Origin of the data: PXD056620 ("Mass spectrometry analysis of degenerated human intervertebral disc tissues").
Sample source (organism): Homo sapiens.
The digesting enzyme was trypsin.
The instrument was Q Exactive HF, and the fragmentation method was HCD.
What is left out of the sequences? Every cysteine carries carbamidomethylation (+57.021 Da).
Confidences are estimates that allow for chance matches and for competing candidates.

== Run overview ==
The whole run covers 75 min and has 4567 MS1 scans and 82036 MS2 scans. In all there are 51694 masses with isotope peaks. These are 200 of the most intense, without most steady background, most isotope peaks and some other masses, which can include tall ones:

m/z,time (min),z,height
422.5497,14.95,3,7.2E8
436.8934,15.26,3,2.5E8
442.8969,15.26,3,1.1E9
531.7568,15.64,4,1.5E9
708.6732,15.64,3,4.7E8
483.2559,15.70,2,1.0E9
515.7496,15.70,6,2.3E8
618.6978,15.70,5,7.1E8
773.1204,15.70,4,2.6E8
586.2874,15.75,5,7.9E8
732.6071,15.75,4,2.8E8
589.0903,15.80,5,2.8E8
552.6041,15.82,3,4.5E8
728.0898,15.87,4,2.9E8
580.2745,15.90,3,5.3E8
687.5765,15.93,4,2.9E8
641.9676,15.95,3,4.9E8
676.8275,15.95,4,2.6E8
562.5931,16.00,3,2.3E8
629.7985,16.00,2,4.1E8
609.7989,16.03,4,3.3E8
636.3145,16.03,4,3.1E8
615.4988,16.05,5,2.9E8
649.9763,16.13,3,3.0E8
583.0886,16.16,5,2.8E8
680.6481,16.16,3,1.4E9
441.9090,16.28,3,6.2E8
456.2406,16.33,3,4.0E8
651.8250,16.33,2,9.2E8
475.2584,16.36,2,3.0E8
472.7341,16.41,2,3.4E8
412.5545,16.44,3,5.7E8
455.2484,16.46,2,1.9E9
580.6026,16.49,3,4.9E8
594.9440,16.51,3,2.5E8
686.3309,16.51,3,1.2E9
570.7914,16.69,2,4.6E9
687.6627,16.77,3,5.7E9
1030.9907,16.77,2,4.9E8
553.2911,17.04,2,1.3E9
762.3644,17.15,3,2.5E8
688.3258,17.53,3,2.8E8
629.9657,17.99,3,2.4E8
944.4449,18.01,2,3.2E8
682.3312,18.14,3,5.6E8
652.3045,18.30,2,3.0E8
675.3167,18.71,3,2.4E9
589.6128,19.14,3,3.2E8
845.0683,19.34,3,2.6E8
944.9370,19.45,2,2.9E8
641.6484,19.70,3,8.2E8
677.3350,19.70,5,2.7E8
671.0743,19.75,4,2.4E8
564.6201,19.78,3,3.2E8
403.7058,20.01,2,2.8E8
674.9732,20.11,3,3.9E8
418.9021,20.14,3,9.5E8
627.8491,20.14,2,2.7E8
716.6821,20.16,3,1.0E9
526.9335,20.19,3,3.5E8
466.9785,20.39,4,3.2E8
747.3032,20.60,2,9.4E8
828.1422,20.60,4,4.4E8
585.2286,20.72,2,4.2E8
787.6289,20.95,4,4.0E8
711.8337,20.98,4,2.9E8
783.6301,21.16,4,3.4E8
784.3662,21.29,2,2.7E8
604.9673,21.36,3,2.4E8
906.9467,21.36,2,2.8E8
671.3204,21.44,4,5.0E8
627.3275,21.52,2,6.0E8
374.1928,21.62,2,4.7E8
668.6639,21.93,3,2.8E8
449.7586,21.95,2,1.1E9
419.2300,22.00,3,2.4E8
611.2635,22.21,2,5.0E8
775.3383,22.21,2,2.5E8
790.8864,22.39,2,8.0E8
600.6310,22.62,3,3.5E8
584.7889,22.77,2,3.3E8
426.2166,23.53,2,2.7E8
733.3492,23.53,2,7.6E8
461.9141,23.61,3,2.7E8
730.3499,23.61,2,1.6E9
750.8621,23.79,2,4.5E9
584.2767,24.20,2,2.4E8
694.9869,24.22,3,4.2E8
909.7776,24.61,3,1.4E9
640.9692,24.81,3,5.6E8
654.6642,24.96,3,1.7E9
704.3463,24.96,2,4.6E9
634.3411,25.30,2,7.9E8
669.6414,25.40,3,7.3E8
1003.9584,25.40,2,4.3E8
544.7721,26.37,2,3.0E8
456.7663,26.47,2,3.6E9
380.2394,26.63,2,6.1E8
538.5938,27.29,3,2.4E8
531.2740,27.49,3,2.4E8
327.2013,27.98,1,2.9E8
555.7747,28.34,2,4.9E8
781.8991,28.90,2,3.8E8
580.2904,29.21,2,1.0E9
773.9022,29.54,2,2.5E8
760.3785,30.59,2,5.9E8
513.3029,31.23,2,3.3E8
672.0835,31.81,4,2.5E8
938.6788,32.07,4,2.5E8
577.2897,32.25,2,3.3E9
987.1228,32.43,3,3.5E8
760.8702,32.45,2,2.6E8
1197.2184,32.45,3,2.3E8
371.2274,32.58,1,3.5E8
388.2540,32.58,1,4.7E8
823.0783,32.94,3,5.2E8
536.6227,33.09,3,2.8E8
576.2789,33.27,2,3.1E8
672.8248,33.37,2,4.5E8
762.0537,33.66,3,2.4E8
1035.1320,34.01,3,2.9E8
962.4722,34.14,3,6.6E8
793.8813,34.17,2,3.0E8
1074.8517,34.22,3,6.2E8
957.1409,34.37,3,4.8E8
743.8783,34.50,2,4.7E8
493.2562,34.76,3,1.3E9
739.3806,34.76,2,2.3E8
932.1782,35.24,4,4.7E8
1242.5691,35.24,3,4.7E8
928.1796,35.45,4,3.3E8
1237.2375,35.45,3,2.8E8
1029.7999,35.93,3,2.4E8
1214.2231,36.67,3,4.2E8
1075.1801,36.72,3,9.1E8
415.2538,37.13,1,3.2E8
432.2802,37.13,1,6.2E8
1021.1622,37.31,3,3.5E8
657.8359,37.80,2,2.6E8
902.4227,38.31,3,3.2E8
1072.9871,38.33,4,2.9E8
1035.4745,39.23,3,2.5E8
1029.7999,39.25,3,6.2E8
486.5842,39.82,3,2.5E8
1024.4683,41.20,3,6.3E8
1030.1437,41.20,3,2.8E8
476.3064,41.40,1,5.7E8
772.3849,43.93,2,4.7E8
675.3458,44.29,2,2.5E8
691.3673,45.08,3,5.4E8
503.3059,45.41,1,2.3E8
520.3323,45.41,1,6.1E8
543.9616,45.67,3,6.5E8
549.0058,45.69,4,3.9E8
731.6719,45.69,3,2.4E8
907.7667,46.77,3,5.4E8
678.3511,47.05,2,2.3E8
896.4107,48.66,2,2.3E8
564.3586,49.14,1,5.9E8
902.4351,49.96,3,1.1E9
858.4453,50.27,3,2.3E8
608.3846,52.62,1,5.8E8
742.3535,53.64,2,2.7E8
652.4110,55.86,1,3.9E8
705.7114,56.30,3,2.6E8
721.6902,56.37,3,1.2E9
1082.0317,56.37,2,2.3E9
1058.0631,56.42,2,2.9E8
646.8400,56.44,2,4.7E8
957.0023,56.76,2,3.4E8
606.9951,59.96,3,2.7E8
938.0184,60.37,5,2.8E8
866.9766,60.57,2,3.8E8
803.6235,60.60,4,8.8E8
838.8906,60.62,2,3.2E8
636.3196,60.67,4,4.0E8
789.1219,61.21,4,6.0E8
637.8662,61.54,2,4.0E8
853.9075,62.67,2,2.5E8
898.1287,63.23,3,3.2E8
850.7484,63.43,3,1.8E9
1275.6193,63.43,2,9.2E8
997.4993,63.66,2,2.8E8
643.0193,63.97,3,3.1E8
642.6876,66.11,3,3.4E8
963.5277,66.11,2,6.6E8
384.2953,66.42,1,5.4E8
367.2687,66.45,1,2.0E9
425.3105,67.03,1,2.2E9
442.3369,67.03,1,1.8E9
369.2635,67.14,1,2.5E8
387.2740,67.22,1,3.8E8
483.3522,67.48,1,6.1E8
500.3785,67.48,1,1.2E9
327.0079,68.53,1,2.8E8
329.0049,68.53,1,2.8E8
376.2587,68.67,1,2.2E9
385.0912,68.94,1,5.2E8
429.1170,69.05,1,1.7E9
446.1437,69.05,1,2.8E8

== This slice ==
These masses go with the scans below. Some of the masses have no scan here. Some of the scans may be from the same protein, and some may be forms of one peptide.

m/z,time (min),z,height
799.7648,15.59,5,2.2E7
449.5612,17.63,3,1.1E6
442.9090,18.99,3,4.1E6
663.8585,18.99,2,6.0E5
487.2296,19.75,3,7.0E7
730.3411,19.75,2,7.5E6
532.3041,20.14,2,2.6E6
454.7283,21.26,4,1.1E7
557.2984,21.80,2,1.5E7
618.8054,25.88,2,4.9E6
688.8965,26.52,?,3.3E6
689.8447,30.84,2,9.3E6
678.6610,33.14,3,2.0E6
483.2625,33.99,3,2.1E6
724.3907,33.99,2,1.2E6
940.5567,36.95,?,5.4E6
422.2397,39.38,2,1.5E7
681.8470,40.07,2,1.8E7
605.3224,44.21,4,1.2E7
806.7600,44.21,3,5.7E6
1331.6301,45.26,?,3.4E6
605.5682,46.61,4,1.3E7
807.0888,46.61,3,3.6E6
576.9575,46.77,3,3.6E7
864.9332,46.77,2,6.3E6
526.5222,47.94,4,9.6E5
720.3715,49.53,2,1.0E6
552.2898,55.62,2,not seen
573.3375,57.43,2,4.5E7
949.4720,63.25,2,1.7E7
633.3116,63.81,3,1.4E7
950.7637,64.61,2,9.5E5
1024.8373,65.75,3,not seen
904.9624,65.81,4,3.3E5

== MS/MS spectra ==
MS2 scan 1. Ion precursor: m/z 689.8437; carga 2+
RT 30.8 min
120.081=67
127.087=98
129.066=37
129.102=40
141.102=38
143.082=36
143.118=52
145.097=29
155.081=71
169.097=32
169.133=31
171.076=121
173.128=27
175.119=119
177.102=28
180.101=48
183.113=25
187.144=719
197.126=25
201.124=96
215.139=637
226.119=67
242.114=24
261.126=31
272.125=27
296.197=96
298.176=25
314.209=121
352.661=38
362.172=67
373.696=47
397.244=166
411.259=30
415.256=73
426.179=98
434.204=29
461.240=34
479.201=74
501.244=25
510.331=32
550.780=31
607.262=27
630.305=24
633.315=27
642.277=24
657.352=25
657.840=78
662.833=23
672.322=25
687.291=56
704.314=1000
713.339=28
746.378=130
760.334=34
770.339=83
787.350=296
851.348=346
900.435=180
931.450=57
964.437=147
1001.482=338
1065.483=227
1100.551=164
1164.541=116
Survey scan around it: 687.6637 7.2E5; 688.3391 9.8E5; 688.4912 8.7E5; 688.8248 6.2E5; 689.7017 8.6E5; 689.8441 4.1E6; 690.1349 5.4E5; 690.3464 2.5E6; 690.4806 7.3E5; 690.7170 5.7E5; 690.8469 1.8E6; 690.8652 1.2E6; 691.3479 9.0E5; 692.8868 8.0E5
Annotated peaks:
- 175.119: y1
- 479.201: y4
- 607.262: y5
- 704.314: y6
- 352.661: y6^2
- 851.348: y7
- 426.179: y7^2
- 964.437: y8
- 1065.483: y9
- 1164.541: y10
- 215.139: b2
- 314.209: b3
- 415.256: b4
- 687.291: y6-NH3
- 787.350: y7-CH4SO
- 900.435: y8-CH4SO
- 1001.482: y9-CH4SO
- 1100.551: y10-CH4SO
- 197.126: b2-H2O
- 296.197: b3-H2O
- 397.244: b4-H2O
- 510.331: b5-H2O
- 187.144: a2
- 173.128: int VT-CO
- 183.113: int VT-H2O
- 201.124: int VT
- 226.119: int PQ
- 261.126: int IM(+15.99)
- 362.172: int TIM(+15.99)
- 461.240: int VTIM(+15.99)
Top candidate: TLVTIM(+15.99)PQGSCR, confident
Protein: Cartilage intermediate layer protein 2 (CILP2, Q8IUL8)

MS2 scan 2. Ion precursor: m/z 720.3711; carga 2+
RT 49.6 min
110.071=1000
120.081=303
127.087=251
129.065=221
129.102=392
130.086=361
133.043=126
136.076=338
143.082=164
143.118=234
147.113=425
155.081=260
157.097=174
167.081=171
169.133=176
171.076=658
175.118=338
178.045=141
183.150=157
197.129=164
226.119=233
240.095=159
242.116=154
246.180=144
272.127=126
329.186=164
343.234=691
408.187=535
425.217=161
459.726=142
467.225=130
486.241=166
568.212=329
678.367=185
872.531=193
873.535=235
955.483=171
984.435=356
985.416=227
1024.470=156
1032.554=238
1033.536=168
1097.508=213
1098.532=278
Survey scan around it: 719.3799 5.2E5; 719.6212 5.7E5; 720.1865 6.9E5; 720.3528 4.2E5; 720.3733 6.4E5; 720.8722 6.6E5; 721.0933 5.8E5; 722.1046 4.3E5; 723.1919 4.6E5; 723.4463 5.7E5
Annotated peaks:
- 147.113: y1
- 246.180: y2
- 343.234: y3
- 872.531: y8
- 1032.554: y9
- 408.187: b3
- 568.212: b4
- 984.435: b8
- 1097.508: b9
- 129.102: y1-H2O
- 130.086: y1-NH3
- 127.087: int PG-CO
- 155.081: int PG
- 169.133: int PV-CO
- 197.129: int PV
- 110.071: immonium H
- 133.043: immonium C(cam)
- 136.076: immonium Y
Top candidate: (+27.99)-EIHCPGYVLPVK, leaning
Protein: Cartilage intermediate layer protein 2 (CILP2, Q8IUL8), if the peptide is right

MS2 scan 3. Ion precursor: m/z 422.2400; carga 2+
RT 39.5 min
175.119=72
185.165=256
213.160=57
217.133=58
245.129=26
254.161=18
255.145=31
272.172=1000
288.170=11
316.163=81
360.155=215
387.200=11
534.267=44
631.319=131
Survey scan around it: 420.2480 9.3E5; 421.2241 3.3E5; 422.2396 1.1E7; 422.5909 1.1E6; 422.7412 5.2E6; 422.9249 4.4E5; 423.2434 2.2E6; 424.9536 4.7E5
Annotated peaks:
- 175.119: y1
- 272.172: y2
- 387.200: y3
- 534.267: y4
- 631.319: y5
- 316.163: y5^2
- 213.160: b2
- 254.161: y2-H2O
- 255.145: y2-NH3
- 185.165: a2
- 217.133: int PF-CO
- 245.129: int PF
- 360.155: int PFD
Top candidate: VLPFDPR, confident
Protein: Cartilage intermediate layer protein 2 (CILP2, Q8IUL8)

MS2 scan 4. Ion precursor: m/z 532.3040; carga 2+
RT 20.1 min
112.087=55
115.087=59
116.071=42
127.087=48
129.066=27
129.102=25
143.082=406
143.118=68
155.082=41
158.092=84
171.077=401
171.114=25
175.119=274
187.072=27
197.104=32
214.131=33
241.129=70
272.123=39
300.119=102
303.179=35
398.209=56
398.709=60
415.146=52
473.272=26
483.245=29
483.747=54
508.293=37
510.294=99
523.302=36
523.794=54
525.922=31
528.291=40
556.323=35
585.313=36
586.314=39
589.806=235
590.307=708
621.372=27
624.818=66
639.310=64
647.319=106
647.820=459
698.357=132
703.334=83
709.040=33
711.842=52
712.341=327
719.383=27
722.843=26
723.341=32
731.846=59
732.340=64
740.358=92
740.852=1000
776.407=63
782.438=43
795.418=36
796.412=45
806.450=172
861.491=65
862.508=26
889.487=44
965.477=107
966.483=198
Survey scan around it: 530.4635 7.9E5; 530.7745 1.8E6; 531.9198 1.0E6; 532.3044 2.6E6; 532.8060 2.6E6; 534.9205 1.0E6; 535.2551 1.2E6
Annotated peaks:
- 175.119: y1
- 508.293: y4
- 621.372: y5
- 806.450: y7
- 556.323: b5
- 719.383: b6
- 776.407: b7
- 889.487: b8
- 158.092: y1-NH3
- 473.272: y8-NH3^2
- 241.129: b2-NH3
- 861.491: a8
- 523.302: precursor-H2O^2
- 523.794: precursor-NH3^2
- 112.087: immonium R-NH3
Top candidate: TRGQLYGLR, fairly confident
Protein: Cartilage intermediate layer protein 2 (CILP2, Q8IUL8)

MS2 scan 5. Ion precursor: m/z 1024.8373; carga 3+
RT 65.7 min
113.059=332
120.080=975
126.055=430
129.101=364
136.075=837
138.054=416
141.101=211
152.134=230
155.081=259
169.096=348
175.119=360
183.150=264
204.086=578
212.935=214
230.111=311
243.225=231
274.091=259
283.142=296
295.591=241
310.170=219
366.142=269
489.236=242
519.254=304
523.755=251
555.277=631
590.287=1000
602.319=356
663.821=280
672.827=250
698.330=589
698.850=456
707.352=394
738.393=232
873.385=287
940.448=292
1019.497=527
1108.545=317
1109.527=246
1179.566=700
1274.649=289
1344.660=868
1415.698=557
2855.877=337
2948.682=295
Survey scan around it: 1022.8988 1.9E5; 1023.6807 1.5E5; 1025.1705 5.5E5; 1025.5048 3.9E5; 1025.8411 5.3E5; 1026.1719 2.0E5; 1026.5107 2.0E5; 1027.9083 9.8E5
Annotated peaks:
- 1019.497: y9
- 1344.660: y12
- 672.827: y12^2
- 1415.698: y13
- 940.448: b9
- 519.254: b10^2
- 1108.545: b11
- 1179.566: b12
- 590.287: b12^2
- 663.821: b13^2
- 707.352: b14^2
- 698.330: b14-H2O^2
- 141.101: int PA-CO
- 169.096: int PA
- 120.080: immonium F
- 136.075: immonium Y
Top candidate: HPPPVPAEDPAAFSMLAPLDPLGHNYGVY, fairly confident
Protein: Cartilage intermediate layer protein 2 (CILP2, Q8IUL8)

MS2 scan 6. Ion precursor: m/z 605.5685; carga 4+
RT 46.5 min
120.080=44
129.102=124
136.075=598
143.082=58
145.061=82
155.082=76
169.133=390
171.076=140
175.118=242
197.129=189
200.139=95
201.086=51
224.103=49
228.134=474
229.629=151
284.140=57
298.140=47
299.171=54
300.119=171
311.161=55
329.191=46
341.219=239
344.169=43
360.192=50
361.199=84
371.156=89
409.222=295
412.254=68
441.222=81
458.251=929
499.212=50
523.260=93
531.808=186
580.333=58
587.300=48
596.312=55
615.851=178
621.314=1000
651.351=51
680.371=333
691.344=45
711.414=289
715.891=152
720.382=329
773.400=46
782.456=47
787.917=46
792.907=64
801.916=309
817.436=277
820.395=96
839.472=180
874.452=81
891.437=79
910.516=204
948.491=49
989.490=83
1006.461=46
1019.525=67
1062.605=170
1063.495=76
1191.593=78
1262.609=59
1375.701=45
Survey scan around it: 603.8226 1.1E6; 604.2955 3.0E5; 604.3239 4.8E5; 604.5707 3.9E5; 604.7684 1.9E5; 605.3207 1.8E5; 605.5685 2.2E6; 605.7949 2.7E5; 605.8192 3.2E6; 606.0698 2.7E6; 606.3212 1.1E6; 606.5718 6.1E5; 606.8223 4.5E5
Annotated peaks:
- 175.118: y1
- 361.199: y2
- 458.251: y3
- 229.629: y3^2
- 621.314: y4
- 311.161: y4^2
- 720.382: y5
- 817.436: y6
- 409.222: y6^2
- 874.452: y7
- 989.490: y8
- 228.134: b2
- 341.219: b3
- 412.254: b4
- 1062.605: b10
- 531.808: b10^2
- 580.333: b11^2
- 615.851: b12^2
- 680.371: b13^2
- 715.891: b14^2
- 773.400: b15^2
- 801.916: b16^2
- 344.169: y2-NH3
- 441.222: y3-NH3
- 792.907: b16-H2O^2
- 200.139: a2
- 155.082: int PG
- 169.133: int PV-CO
- 197.129: int PV
- 201.086: int AE
- 284.140: int PW
- 298.140: int PAE
- 299.171: int NLA
- 360.192: int PVY
- 523.260: int PRPGD
- 136.075: immonium Y
Top candidate: INLAKPRPGDPAEAN(+0.98)GPVYPWR, confident
Protein: Cartilage intermediate layer protein 2 (CILP2, Q8IUL8)

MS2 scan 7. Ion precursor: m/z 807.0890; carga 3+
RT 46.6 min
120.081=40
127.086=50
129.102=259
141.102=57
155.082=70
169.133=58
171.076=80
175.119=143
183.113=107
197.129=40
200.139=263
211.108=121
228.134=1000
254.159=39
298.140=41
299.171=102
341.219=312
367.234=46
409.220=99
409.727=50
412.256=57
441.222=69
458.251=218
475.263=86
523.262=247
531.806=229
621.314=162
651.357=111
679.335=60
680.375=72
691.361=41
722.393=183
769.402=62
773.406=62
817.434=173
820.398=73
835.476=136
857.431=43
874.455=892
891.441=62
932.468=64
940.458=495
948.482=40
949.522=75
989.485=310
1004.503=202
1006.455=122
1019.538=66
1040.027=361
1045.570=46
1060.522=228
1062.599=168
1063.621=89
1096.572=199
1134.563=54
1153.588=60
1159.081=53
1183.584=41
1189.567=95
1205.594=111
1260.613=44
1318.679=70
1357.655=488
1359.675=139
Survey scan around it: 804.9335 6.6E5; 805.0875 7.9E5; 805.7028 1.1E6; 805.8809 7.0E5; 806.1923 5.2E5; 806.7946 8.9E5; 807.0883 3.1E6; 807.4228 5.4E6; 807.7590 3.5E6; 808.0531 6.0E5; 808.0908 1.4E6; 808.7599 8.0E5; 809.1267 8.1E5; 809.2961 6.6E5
Same neutral mass as scan 6, at another charge and at about the same time. The peaks in common include that scan's b15^2, y1, y3, y4, y6, y6^2, y7 and y8.
Annotated peaks:
- 175.119: y1
- 458.251: y3
- 621.314: y4
- 817.434: y6
- 409.220: y6^2
- 874.455: y7
- 989.485: y8
- 1060.522: y9
- 1189.567: y10
- 1260.613: y11
- 1357.655: y12
- 679.335: y12^2
- 940.458: y17^2
- 1004.503: y18^2
- 1040.027: y19^2
- 1096.572: y20^2
- 1153.588: y21^2
- 228.134: b2
- 341.219: b3
- 412.256: b4
- 1062.599: b10
- 531.806: b10^2
- 680.375: b13^2
- 773.406: b15^2
- 441.222: y3-NH3
- 857.431: y7-NH3
- 211.108: b2-NH3
- 1045.570: b10-NH3
- 200.139: a2
- 127.086: int PG-CO
- 155.082: int PG
- 169.133: int PV-CO
- 197.129: int PV
- 254.159: int PR
- 298.140: int PAE
- 299.171: int NLA
- 523.262: int PRPGD
Top candidate: INLAKPRPGDPAEAN(+0.98)GPVYPWR, confident
Protein: Cartilage intermediate layer protein 2 (CILP2, Q8IUL8)

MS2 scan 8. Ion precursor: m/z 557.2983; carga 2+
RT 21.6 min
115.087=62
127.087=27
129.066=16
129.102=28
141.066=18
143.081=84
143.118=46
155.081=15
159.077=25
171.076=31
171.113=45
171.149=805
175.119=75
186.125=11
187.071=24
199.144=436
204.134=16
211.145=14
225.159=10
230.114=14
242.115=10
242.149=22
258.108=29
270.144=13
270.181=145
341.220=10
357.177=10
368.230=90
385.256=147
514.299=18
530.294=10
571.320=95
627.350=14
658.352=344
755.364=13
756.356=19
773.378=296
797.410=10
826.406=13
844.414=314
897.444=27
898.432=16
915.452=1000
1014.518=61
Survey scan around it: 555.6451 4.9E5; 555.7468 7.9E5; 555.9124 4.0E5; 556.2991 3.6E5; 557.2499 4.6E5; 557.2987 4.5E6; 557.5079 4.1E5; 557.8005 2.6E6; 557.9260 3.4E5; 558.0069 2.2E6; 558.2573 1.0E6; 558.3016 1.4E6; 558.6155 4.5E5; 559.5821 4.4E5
Annotated peaks:
- 175.119: y1
- 385.256: y3
- 514.299: y4
- 571.320: y5
- 658.352: y6
- 773.378: y7
- 844.414: y8
- 915.452: y9
- 1014.518: y10
- 199.144: b2
- 270.181: b3
- 341.220: b4
- 368.230: y3-NH3
- 755.364: y7-H2O
- 756.356: y7-NH3
- 897.444: y9-H2O
- 898.432: y9-NH3
- 171.149: a2
- 115.087: int AA-CO
- 143.081: int AA
- 143.118: int VA-CO
- 159.077: int AD-CO
- 171.113: int VA
- 187.071: int AD
- 211.145: int PL
- 242.149: int VAA
- 258.108: int AAD
- 357.177: int VAAD
Top candidate: VVAADSGEPLR, confident
Protein: Cartilage intermediate layer protein 2 (CILP2, Q8IUL8)

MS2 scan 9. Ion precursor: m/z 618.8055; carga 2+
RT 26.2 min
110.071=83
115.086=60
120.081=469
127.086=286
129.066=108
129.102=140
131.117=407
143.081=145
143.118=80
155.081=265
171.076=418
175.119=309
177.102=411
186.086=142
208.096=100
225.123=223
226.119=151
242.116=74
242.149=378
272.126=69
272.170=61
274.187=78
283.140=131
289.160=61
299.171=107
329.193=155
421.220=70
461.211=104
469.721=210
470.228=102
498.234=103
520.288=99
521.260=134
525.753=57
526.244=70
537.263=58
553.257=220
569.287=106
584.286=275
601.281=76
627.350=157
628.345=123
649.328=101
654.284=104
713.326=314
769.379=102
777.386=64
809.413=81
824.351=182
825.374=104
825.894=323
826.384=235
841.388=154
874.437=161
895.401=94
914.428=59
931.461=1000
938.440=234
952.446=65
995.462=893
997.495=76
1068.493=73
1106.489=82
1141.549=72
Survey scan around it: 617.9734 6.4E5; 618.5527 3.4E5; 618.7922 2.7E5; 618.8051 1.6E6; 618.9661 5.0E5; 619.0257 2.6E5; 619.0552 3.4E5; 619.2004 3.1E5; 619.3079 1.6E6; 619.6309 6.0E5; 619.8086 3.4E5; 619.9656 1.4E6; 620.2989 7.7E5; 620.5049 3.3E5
Annotated peaks:
- 175.119: y1
- 274.187: y2
- 421.220: y3
- 584.286: y4
- 713.326: y5
- 841.388: y6
- 938.440: y7
- 469.721: y7^2
- 995.462: y8
- 498.234: y8^2
- 242.149: b2
- 299.171: b3
- 520.288: y4-CH4SO
- 649.328: y5-CH4SO
- 777.386: y6-CH4SO
- 874.437: y7-CH4SO
- 461.211: y7-NH3^2
- 931.461: y8-CH4SO
- 1106.489: y9-NH3
- 553.257: y9-H2O^2
- 225.123: b2-NH3
- 283.140: int QGP
Top candidate: IQGPQEYM(+15.99)VR, confident
Protein: Cartilage intermediate layer protein 2 (CILP2, Q8IUL8)

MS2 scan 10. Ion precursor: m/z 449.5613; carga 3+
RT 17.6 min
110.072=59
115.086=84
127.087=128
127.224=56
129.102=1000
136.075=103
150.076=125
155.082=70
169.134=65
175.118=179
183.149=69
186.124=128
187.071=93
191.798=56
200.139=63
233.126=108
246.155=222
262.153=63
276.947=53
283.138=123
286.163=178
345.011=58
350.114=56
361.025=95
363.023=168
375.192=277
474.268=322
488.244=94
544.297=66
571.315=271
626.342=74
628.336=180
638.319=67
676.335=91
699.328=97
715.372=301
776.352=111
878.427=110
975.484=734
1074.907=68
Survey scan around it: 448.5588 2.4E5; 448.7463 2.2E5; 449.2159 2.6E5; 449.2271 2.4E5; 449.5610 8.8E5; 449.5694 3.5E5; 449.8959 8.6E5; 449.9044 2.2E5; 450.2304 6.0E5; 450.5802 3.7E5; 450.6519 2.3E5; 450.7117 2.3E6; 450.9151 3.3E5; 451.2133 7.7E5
Annotated peaks:
- 175.118: y1
- 246.155: y2
- 375.192: y3
- 474.268: y4
- 571.315: y5
- 286.163: y5^2
- 628.336: y6
- 715.372: y7
- 878.427: y8
- 975.484: y9
- 488.244: y9^2
- 638.319: y12^2
- 187.071: b2
- 776.352: b8
- 127.087: int GP-CO
- 155.082: int GP
- 186.124: int GK
- 136.075: immonium Y
Top candidate: ADGKPYSGPVEAR, confident
Protein: Cartilage intermediate layer protein 2 (CILP2, Q8IUL8)

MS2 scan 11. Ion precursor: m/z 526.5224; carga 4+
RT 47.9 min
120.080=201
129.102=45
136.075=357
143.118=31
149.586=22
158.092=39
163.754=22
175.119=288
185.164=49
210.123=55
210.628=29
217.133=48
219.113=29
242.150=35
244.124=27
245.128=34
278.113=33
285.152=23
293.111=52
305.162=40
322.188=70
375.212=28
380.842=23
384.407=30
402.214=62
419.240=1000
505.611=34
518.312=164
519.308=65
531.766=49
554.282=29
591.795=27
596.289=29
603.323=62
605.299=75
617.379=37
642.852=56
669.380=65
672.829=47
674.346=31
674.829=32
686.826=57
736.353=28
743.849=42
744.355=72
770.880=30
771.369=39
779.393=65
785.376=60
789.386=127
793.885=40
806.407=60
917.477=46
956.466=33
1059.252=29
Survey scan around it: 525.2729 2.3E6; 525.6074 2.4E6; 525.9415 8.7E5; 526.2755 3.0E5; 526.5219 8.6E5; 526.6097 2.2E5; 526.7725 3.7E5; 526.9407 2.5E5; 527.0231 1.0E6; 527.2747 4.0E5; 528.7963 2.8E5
Annotated peaks:
- 175.119: y1
- 322.188: y2
- 419.240: y3
- 210.123: y3^2
- 518.312: y4
- 617.379: y5
- 219.113: b2
- 375.212: b3
- 603.323: b5
- 789.386: b7
- 917.477: b8
- 605.299: b10^2
- 686.826: b11^2
- 743.849: b12^2
- 158.092: y1-NH3
- 305.162: y2-NH3
- 402.214: y3-NH3
- 806.407: y13-H2O^2
- 771.369: b7-H2O
- 531.766: b9-H2O^2
- 596.289: b10-H2O^2
- 956.466: b16-NH3^2
- 217.133: int PF-CO
- 245.128: int PF
- 278.113: int YN
- 293.111: int YE
- 120.080: immonium F
- 136.075: immonium Y
- 210.628: y3^2+i
- 744.355: b12^2+i
Top candidate: FARVEADKYEYNVVPFR, confident
Protein: Cartilage intermediate layer protein 2 (CILP2, Q8IUL8)

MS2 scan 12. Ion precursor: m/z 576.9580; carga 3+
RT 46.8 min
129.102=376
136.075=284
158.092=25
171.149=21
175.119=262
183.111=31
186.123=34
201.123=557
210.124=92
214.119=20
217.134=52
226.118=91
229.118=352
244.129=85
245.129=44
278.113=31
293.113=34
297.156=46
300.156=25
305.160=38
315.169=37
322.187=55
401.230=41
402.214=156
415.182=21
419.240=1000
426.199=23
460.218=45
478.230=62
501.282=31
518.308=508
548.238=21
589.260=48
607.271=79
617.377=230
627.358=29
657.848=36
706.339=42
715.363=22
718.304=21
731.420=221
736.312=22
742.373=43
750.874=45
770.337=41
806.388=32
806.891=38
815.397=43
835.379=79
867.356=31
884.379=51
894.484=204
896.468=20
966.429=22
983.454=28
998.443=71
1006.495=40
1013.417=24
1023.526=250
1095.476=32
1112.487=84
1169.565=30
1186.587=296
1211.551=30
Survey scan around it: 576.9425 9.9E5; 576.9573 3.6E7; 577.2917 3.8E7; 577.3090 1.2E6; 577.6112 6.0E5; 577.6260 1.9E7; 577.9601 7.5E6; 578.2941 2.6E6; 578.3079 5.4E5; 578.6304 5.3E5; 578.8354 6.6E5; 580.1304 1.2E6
Compared with scan 11, the neutral mass is about 374.21 Da lighter. Shared peaks include that scan's y1, y2, y3, y3^2, y4 and y5. Shifted by that mass: that scan's b5 to 229.118 (b2 here), b7 to 415.182 (b4 here).
Annotated peaks:
- 175.119: y1
- 322.187: y2
- 419.240: y3
- 210.124: y3^2
- 518.308: y4
- 617.377: y5
- 731.420: y6
- 894.484: y7
- 1023.526: y8
- 1186.587: y9
- 657.848: y10^2
- 715.363: y11^2
- 750.874: y12^2
- 815.397: y13^2
- 229.118: b2
- 300.156: b3
- 415.182: b4
- 706.339: b6
- 835.379: b7
- 998.443: b8
- 1112.487: b9
- 1211.551: b10
- 158.092: y1-NH3
- 305.160: y2-NH3
- 401.230: y3-H2O
- 402.214: y3-NH3
- 501.282: y4-NH3
- 1006.495: y8-NH3
- 1169.565: y9-NH3
- 806.388: y13-H2O^2
- 806.891: y13-NH3^2
- 548.238: b9-NH3^2
- 201.123: a2
- 186.123: int NV-CO
- 214.119: int NV
- 217.134: int PF-CO
- 244.129: int DK
- 245.129: int PF
- 278.113: int YN
- 293.113: int YE
- 315.169: int ADK
- 478.230: int ADKY
- 136.075: immonium Y
Top candidate: VEADKYEYNVVPFR, confident
Protein: Cartilage intermediate layer protein 2 (CILP2, Q8IUL8)

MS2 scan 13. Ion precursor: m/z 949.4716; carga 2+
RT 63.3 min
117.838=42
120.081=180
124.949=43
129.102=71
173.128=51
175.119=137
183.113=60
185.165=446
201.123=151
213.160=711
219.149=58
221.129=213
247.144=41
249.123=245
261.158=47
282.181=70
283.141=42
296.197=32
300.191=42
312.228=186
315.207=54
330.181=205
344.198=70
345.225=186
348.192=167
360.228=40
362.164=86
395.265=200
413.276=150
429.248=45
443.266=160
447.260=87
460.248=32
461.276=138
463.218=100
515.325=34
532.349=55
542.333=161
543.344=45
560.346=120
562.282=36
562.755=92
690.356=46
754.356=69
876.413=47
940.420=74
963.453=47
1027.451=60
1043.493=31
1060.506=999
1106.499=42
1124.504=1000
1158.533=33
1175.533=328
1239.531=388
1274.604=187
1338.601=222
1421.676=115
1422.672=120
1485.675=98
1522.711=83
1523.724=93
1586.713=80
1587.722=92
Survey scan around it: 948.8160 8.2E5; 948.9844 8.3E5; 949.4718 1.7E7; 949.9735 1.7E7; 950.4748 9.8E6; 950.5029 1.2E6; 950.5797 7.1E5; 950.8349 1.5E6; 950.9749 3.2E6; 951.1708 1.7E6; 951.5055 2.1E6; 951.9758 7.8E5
Annotated peaks:
- 175.119: y1
- 345.225: y3
- 460.248: y4
- 754.356: y6
- 940.420: y8
- 1027.451: y9
- 1124.504: y10
- 562.755: y10^2
- 1239.531: y11
- 1338.601: y12
- 1485.675: y13
- 1586.713: y14
- 213.160: b2
- 312.228: b3
- 413.276: b4
- 560.346: b5
- 690.356: y6-CH4SO
- 963.453: y9-CH4SO
- 1060.506: y10-CH4SO
- 1106.499: y10-H2O
- 1175.533: y11-CH4SO
- 1274.604: y12-CH4SO
- 1421.676: y13-CH4SO
- 1522.711: y14-CH4SO
- 395.265: b4-H2O
- 542.333: b5-H2O
- 185.165: a2
- 532.349: a5
- 173.128: int VT-CO
- 183.113: int VT-H2O
- 201.123: int VT
- 219.149: int FV-CO
- 221.129: int TF-CO
- 247.144: int FV
- 249.123: int TF
- 282.181: int VVT-H2O
- 300.191: int VVT
- 330.181: int VTF-H2O
- 348.192: int VTF
- 447.260: int VVTF
- 463.218: int TFVD
- 120.081: immonium F
- 1422.672: y13-CH4SO+i
- 1523.724: y14-CH4SO+i
- 1587.722: y14+i
Top candidate: LVVTFVDPSGEFM(+15.99)DAVR, confident
Protein: Cartilage intermediate layer protein 2 (CILP2, Q8IUL8)

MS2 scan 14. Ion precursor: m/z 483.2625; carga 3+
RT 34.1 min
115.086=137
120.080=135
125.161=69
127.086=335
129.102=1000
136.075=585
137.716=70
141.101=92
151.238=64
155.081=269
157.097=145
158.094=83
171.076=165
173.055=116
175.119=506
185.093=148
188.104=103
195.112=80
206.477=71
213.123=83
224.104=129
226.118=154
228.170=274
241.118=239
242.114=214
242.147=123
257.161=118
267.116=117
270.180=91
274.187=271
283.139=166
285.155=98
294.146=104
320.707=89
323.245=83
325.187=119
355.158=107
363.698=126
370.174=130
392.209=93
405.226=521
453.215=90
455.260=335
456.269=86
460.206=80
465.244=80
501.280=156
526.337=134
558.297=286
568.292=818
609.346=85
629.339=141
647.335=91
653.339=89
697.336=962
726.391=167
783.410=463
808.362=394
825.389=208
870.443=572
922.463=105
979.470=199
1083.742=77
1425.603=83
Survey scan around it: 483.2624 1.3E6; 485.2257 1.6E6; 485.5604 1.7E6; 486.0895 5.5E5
Annotated peaks:
- 175.119: y1
- 274.187: y2
- 405.226: y3
- 568.292: y4
- 697.336: y5
- 825.389: y6
- 922.463: y7
- 979.470: y8
- 228.170: b2
- 526.337: b5
- 158.094: y1-NH3
- 257.161: y2-NH3
- 808.362: y6-NH3
- 453.215: y7-NH3^2
- 323.245: b3-H2O
- 127.086: int GP-CO
- 155.081: int GP
- 226.118: int PQ
- 283.139: int QGP
- 355.158: int PQE
- 136.075: immonium Y
Top candidate: VKIQGPQEYMVR, confident
Protein: Cartilage intermediate layer protein 2 (CILP2, Q8IUL8)

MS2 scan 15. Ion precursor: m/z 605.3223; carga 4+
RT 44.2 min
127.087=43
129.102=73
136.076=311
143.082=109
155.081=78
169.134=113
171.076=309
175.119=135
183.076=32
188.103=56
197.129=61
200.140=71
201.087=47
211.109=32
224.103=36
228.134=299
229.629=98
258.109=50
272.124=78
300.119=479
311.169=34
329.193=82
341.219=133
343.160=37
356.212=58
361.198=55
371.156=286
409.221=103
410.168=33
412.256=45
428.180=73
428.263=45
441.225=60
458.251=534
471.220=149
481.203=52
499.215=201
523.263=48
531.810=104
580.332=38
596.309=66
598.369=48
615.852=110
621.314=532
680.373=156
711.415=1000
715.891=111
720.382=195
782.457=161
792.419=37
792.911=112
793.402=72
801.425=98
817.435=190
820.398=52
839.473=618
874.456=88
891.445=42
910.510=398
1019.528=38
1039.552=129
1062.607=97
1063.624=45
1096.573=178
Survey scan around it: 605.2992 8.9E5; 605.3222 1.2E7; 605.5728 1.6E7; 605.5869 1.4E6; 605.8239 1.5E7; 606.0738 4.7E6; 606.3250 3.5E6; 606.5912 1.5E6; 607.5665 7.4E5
Against scan 6, this peptide measures about 0.98 Da lighter. The peaks in common include that scan's y2, y3, y3^2, y4, y5, y6, y6^2 and y7. Shifted by that mass, divided by the ion's charge: that scan's b16^2 to 801.425.
Annotated peaks:
- 175.119: y1
- 361.198: y2
- 458.251: y3
- 229.629: y3^2
- 621.314: y4
- 720.382: y5
- 817.435: y6
- 409.221: y6^2
- 874.456: y7
- 891.445: y16^2
- 228.134: b2
- 341.219: b3
- 412.256: b4
- 1062.607: b10
- 531.810: b10^2
- 580.332: b11^2
- 615.852: b12^2
- 680.373: b13^2
- 715.891: b14^2
- 801.425: b16^2
- 441.225: y3-NH3
- 211.109: b2-NH3
- 792.419: b16-H2O^2
- 792.911: b16-NH3^2
- 200.140: a2
- 127.087: int PG-CO
- 155.081: int PG
- 169.134: int PV-CO
- 183.076: int AE-H2O
- 197.129: int PV
- 201.087: int AE
- 272.124: int AEA
- 523.263: int PRPGD
- 136.076: immonium Y
Top candidate: INLAKPRPGDPAEANGPVYPWR, confident
Protein: Cartilage intermediate layer protein 2 (CILP2, Q8IUL8)

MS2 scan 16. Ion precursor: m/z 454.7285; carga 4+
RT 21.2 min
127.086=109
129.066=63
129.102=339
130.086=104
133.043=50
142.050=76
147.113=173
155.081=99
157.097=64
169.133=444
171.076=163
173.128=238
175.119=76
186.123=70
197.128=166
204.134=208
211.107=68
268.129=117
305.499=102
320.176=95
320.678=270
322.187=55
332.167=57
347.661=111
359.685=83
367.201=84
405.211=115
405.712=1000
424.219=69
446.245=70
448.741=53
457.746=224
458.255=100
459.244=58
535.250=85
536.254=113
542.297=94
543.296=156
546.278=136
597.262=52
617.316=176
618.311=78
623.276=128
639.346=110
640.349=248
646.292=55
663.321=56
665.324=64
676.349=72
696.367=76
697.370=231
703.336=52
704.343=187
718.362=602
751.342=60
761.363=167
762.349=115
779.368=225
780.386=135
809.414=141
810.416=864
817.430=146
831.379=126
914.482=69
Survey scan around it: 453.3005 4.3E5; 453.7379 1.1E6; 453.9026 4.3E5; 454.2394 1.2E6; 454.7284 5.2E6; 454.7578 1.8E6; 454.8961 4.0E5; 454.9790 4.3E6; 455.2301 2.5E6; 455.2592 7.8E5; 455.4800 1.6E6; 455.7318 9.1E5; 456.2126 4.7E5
Annotated peaks:
- 175.119: y1
- 322.187: y2
- 459.244: y3
- 546.278: y4
- 617.316: y5
- 718.362: y6
- 359.685: y6^2
- 817.430: y7
- 914.482: y8
- 457.746: y8^2
- 305.499: y8^3
- 646.292: b5
- 831.379: b7
- 448.741: y8-H2O^2
- 173.128: a2
- 133.043: immonium C(cam)
Top candidate: SLRECQGAPVTASHFR, confident
Protein: Cartilage intermediate layer protein 2 (CILP2, Q8IUL8)

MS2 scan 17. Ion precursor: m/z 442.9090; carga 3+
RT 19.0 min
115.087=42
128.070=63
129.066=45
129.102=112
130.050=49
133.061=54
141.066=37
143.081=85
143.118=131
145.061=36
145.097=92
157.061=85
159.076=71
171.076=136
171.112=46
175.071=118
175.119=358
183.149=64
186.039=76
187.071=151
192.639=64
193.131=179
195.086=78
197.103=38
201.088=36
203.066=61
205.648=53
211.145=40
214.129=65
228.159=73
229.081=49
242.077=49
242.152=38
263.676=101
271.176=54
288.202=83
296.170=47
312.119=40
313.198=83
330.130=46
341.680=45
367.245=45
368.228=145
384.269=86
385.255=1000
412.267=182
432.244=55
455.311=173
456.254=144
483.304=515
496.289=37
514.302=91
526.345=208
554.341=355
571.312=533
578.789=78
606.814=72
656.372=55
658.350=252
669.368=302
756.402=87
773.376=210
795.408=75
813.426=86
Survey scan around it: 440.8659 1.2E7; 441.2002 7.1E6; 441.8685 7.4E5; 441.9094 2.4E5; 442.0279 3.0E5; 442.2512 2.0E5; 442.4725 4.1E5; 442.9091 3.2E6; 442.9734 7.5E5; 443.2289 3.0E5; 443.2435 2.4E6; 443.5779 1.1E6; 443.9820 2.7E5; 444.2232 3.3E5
Compared with scan 8, this peptide measures about 213.12 Da heavier. The peaks in common include that scan's y1, y3, y4, y5, y6 and y7. Moved by the same mass: scan 8's b2 to 412.267 (b4 here), b3 to 483.304 (b5 here), b4 to 554.341 (b6 here).
Annotated peaks:
- 175.119: y1
- 288.202: y2
- 385.255: y3
- 193.131: y3^2
- 514.302: y4
- 571.312: y5
- 658.350: y6
- 773.376: y7
- 214.129: b2
- 313.198: b3
- 412.267: b4
- 483.304: b5
- 242.152: b5^2
- 554.341: b6
- 669.368: b7
- 756.402: b8
- 813.426: b9
- 271.176: y2-NH3
- 367.245: y3-H2O
- 368.228: y3-NH3
- 496.289: y4-H2O
- 197.103: b2-NH3
- 296.170: b3-NH3
- 795.408: b9-H2O
- 384.269: a4
- 455.311: a5
- 526.345: a6
- 115.087: int AA-CO
- 143.081: int AA
- 143.118: int VA-CO
- 145.061: int SG
- 159.076: int AD-CO
- 171.112: int VA
- 175.071: int DS-CO
- 183.149: int PL-CO
- 187.071: int AD
- 203.066: int DS
- 211.145: int PL
Top candidate: GRVVAADSGEPLR, confident
Protein: Cartilage intermediate layer protein 2 (CILP2, Q8IUL8)

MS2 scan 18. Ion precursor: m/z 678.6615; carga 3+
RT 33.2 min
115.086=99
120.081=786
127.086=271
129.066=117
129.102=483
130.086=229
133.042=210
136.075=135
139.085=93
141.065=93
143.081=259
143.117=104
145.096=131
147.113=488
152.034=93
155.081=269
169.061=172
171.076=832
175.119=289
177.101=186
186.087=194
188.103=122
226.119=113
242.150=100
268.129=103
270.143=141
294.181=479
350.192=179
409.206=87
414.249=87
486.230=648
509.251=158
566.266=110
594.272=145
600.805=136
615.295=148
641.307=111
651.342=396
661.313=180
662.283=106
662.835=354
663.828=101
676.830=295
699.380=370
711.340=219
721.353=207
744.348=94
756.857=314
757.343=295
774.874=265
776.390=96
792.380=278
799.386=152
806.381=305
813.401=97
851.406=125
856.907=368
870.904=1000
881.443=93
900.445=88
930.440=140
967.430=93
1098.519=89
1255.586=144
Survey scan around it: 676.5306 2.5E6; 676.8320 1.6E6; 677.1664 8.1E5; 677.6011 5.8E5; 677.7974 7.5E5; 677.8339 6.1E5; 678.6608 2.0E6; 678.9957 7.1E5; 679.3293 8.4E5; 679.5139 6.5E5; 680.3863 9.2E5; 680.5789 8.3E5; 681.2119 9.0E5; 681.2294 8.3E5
Annotated peaks:
- 147.113: y1
- 294.181: y2
- 774.874: y14^2
- 486.230: b4
- 641.307: b12^2
- 676.830: b13^2
- 756.857: b14^2
- 806.381: b15^2
- 870.904: b16^2
- 129.102: y1-H2O
- 130.086: y1-NH3
- 177.101: b3-H2O^2
- 851.406: b7-NH3
- 120.081: immonium F
- 133.042: immonium C(cam)
Top candidate: (+27.99)-SVRDPERPGTSAACVEFK, doubtful
Protein: Cartilage intermediate layer protein 2 (CILP2, Q8IUL8), if the peptide is right

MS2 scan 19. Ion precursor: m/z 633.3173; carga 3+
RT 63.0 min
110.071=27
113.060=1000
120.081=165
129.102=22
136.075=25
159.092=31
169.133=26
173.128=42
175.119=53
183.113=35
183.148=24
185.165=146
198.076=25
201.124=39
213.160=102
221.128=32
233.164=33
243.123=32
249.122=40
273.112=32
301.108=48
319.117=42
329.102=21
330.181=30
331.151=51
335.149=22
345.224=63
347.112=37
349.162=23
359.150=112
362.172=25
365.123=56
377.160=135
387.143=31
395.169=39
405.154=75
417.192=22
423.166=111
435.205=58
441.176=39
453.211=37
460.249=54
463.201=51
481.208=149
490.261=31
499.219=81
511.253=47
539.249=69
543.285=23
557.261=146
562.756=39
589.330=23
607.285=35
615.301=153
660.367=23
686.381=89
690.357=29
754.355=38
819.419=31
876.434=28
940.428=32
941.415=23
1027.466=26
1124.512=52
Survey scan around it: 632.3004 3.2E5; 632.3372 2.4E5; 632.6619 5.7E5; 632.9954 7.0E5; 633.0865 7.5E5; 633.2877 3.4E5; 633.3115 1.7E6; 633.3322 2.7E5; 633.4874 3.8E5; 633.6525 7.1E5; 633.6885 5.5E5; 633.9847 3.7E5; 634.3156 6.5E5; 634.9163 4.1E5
The same neutral mass as scan 13, at another charge and at about the same time. Shared peaks include that scan's b2, y1, y3, y4, y6, y8, y10 and y10^2.
Annotated peaks:
- 175.119: y1
- 345.224: y3
- 460.249: y4
- 607.285: y5
- 754.355: y6
- 940.428: y8
- 1124.512: y10
- 562.756: y10^2
- 213.160: b2
- 543.285: y5-CH4SO
- 690.357: y6-CH4SO
- 185.165: a2
- 120.081: immonium F
Top candidate: LVVTFVDPSGEFM(+15.99)DAVR, confident
Protein: Cartilage intermediate layer protein 2 (CILP2, Q8IUL8)

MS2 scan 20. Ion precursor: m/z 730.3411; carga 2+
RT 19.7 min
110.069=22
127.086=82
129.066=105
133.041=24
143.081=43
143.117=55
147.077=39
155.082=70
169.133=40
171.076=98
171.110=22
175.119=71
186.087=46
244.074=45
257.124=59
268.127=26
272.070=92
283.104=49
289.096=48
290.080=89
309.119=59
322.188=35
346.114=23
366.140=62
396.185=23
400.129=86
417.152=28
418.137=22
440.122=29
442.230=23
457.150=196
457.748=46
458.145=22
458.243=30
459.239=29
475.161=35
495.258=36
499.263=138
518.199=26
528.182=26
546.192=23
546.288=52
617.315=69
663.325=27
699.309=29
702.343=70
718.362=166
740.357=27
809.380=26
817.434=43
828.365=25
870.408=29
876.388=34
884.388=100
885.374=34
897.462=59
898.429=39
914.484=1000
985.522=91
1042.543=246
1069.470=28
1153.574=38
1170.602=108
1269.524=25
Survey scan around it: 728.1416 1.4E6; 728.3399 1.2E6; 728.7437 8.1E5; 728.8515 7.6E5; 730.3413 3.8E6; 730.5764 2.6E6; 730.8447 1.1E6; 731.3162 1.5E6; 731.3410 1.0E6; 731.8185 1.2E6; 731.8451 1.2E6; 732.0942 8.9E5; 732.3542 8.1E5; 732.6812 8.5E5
Compared with scan 16, this peptide measures about 356.22 Da lighter. Shared peaks include that scan's y1, y2, y5, y6, y7, y8 and y8^2. Shifted by that mass: scan 16's b5 to 290.080 (b2 here), b7 to 475.161 (b4 here).
Annotated peaks:
- 175.119: y1
- 322.188: y2
- 617.315: y5
- 718.362: y6
- 817.434: y7
- 914.484: y8
- 457.748: y8^2
- 985.522: y9
- 1042.543: y10
- 1170.602: y11
- 290.080: b2
- 418.137: b3
- 475.161: b4
- 546.192: b5
- 897.462: y8-NH3
- 1153.574: y11-NH3
- 272.070: b2-H2O
- 400.129: b3-H2O
- 457.150: b4-H2O
- 528.182: b5-H2O
- 518.199: a5
- 129.066: int GA
- 186.087: int QG
- 257.124: int QGA
- 289.096: int CQ
- 417.152: int CQGA
- 110.069: immonium H
Top candidate: ECQGAPVTASHFR, confident
Protein: Cartilage intermediate layer protein 2 (CILP2, Q8IUL8)

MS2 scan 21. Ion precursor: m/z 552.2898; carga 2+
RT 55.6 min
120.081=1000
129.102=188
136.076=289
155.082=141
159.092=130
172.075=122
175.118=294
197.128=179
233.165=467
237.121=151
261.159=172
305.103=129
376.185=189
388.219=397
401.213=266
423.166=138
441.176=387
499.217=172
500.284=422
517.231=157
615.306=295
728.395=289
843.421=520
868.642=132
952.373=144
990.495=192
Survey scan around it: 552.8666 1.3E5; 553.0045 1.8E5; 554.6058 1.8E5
Annotated peaks:
- 175.118: y1
- 401.213: y3
- 500.284: y4
- 615.306: y5
- 728.395: y6
- 843.421: y7
- 990.495: y8
- 261.159: b2
- 376.185: b3
- 233.165: a2
- 197.128: int VP
- 120.081: immonium F
Top candidate: LFN(+0.98)LDVPER, confident
Protein: Cartilage intermediate layer protein 2 (CILP2, Q8IUL8)

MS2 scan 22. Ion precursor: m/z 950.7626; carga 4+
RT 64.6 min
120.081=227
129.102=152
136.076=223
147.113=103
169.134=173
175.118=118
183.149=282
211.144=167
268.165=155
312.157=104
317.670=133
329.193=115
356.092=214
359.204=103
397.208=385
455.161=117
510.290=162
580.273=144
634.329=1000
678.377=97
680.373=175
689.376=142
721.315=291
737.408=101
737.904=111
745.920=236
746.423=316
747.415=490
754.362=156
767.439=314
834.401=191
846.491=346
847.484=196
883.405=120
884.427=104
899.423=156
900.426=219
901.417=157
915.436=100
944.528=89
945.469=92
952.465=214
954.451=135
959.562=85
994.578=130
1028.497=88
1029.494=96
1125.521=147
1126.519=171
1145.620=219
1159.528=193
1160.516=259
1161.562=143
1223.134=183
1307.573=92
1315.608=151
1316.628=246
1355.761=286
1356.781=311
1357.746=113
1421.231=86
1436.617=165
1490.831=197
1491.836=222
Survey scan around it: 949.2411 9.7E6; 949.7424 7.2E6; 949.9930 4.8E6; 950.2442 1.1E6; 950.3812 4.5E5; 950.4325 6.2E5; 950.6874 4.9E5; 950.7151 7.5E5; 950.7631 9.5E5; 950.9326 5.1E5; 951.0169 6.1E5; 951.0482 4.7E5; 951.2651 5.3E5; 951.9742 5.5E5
Annotated peaks:
- 175.118: y1
- 634.329: y6
- 317.670: y6^2
- 747.415: y7
- 846.491: y8
- 959.562: y9
- 1145.620: y11
- 1355.761: y13
- 678.377: y13^2
- 689.376: b13^2
- 1490.831: b14
- 745.920: b14^2
- 680.373: b13-H2O^2
- 737.408: b14-NH3^2
- 268.165: int APV
- 397.208: int PLGE
- 510.290: int PLGEL
- 120.081: immonium F
- 737.904: b14-NH3^2+i
- 746.423: b14^2+i
- 1491.836: b14+i
Top candidate: KAPVILHTSQSNTIPLGELEDEAPLGELVLPSGAFR at M+1, fairly confident
Protein: Cartilage intermediate layer protein 2 (CILP2, Q8IUL8)

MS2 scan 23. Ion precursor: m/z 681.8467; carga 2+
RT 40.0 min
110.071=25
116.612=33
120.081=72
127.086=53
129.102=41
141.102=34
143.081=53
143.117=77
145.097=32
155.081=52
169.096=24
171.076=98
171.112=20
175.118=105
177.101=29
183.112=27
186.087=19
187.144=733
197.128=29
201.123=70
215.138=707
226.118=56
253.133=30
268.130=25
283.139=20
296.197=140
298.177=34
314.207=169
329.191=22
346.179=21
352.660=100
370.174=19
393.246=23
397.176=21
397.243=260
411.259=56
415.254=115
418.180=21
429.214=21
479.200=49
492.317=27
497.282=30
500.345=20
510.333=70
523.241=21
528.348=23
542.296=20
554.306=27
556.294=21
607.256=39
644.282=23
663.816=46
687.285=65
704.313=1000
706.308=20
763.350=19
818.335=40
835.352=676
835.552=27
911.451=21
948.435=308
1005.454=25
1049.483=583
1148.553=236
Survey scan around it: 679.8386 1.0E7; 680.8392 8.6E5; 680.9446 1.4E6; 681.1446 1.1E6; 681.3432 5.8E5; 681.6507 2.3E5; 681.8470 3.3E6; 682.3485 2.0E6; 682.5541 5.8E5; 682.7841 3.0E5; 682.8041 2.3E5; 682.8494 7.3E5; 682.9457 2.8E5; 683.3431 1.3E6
Relative to scan 1, this peptide measures about 15.99 Da lighter. The peaks in common include scan 1's b2, b3, b4, y1, y4, y5, y6 and y6^2. Moved by the same mass, divided by the ion's charge: scan 1's y7 to 835.352, y7^2 to 418.180, y8 to 948.435, y9 to 1049.483, y10 to 1148.553.
Annotated peaks:
- 175.118: y1
- 479.200: y4
- 607.256: y5
- 704.313: y6
- 352.660: y6^2
- 835.352: y7
- 418.180: y7^2
- 948.435: y8
- 1049.483: y9
- 1148.553: y10
- 215.138: b2
- 314.207: b3
- 415.254: b4
- 687.285: y6-NH3
- 197.128: b2-H2O
- 296.197: b3-H2O
- 397.243: b4-H2O
- 187.144: a2
- 183.112: int VT-H2O
- 186.087: int QG
- 201.123: int VT
- 226.118: int PQ
- 283.139: int PQG
- 346.179: int TIM
Top candidate: TLVTIMPQGSCR, confident
Protein: Cartilage intermediate layer protein 2 (CILP2, Q8IUL8)

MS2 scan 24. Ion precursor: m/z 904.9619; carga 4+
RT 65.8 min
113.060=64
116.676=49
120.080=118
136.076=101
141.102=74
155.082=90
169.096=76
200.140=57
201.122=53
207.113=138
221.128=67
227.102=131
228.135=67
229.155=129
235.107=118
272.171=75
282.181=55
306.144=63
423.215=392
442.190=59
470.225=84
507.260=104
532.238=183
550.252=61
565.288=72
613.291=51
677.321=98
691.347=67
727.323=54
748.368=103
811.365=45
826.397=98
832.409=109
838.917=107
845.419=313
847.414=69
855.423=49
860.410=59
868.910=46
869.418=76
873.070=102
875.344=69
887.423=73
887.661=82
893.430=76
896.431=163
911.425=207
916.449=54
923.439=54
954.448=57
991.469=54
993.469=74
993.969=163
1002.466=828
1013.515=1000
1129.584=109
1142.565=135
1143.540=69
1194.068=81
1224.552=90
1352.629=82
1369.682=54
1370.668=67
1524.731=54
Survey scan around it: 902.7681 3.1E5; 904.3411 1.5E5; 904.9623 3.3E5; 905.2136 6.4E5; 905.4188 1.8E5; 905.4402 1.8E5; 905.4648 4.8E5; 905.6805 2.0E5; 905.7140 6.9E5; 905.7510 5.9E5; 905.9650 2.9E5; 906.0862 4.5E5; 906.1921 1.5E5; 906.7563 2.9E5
Annotated peaks:
- 272.171: y2
- 691.347: y6
- 748.368: y7
- 845.419: y8
- 423.215: y8^2
- 1013.515: y10
- 507.260: y10^2
- 1142.565: y11
- 1369.682: y13
- 235.107: b2
- 306.144: b3
- 911.425: b8
- 1224.552: b11
- 868.910: b16^2
- 207.113: a2
- 141.102: int PA-CO
- 155.082: int PG
- 169.096: int PA
- 200.140: int QV-CO
- 201.122: int VT
- 227.102: int EP
- 228.135: int QV
- 442.190: int PSEQ
- 120.080: immonium F
- 136.076: immonium Y
- 869.418: b16^2+i
Top candidate: AYANDKFTPSEQVEGVVVTLVNLEPAPGFSANPR, fairly confident
Protein: Cartilage intermediate layer protein 2 (CILP2, Q8IUL8)

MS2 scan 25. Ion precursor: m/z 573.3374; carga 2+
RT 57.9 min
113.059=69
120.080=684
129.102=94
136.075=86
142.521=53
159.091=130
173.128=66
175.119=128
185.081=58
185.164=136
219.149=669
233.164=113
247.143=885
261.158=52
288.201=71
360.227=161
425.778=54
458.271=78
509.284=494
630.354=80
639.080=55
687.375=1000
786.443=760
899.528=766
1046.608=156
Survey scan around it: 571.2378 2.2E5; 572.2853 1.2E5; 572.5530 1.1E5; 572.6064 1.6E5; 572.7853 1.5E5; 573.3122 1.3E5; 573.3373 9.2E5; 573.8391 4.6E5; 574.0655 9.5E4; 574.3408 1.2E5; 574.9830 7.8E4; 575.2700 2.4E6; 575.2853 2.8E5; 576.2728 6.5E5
Annotated peaks:
- 175.119: y1
- 288.201: y2
- 687.375: y6
- 786.443: y7
- 899.528: y8
- 247.143: b2
- 360.227: b3
- 630.354: b6
- 219.149: a2
- 233.164: int FL-CO
- 261.158: int FL
- 120.080: immonium F
Top candidate: VFLVGNVEIR, confident
Protein: Cartilage intermediate layer protein 2 (CILP2, Q8IUL8)

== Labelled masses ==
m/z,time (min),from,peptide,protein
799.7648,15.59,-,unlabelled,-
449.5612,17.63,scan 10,ADGKPYSGPVEAR,CILP2
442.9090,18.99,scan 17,GRVVAADSGEPLR,CILP2
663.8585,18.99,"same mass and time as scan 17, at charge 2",GRVVAADSGEPLR,CILP2
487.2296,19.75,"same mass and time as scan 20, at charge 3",ECQGAPVTASHFR,CILP2
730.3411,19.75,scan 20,ECQGAPVTASHFR,CILP2
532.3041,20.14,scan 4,TRGQLYGLR,CILP2
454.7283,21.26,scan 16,SLRECQGAPVTASHFR,CILP2
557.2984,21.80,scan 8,VVAADSGEPLR,CILP2
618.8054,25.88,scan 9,IQGPQEYM(+15.99)VR,CILP2
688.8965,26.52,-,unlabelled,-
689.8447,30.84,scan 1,TLVTIM(+15.99)PQGSCR,CILP2
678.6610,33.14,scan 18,(+27.99)-SVRDPERPGTSAACVEFK (only a guess),"CILP2, if the peptide is right"
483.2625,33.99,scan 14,VKIQGPQEYMVR,CILP2
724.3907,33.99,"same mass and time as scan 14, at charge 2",VKIQGPQEYMVR,CILP2
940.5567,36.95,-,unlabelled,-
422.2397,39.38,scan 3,VLPFDPR,CILP2
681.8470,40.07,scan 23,TLVTIMPQGSCR,CILP2
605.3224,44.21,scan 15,INLAKPRPGDPAEANGPVYPWR,CILP2
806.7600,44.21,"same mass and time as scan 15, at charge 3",INLAKPRPGDPAEANGPVYPWR,CILP2
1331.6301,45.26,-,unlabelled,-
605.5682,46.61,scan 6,INLAKPRPGDPAEAN(+0.98)GPVYPWR,CILP2
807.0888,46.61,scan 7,INLAKPRPGDPAEAN(+0.98)GPVYPWR,CILP2
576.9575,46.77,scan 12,VEADKYEYNVVPFR,CILP2
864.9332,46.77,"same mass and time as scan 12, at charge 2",VEADKYEYNVVPFR,CILP2
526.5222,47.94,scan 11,FARVEADKYEYNVVPFR,CILP2
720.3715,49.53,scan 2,(+27.99)-EIHCPGYVLPVK (uncertain),"CILP2, if the peptide is right"
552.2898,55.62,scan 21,LFN(+0.98)LDVPER,CILP2
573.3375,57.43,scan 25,VFLVGNVEIR,CILP2
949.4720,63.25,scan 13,LVVTFVDPSGEFM(+15.99)DAVR,CILP2
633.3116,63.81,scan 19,LVVTFVDPSGEFM(+15.99)DAVR,CILP2
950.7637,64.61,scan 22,KAPVILHTSQSNTIPLGELEDEAPLGELVLPSGAFR at M+1,CILP2
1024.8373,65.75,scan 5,HPPPVPAEDPAAFSMLAPLDPLGHNYGVY,CILP2
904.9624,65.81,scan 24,AYANDKFTPSEQVEGVVVTLVNLEPAPGFSANPR,CILP2

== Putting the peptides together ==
- Scans 1, 3, 4, 5, 6, 7, 8, 9, 10, 11, 12, 13, 14, 15, 16, 17, 19, 20, 21, 22, 23, 24 and 25: 19 peptides of Cartilage intermediate layer protein 2 (CILP2, Q8IUL8). These scans cover residues 477-489, 520-543, 557-592, 594-606, 713-722, 726-734, 743-776, 861-915, 943-954, 965-973, 1008-1019 and 1034-1062 of its 1156 residues. Scans 2 and 18 may belong here too.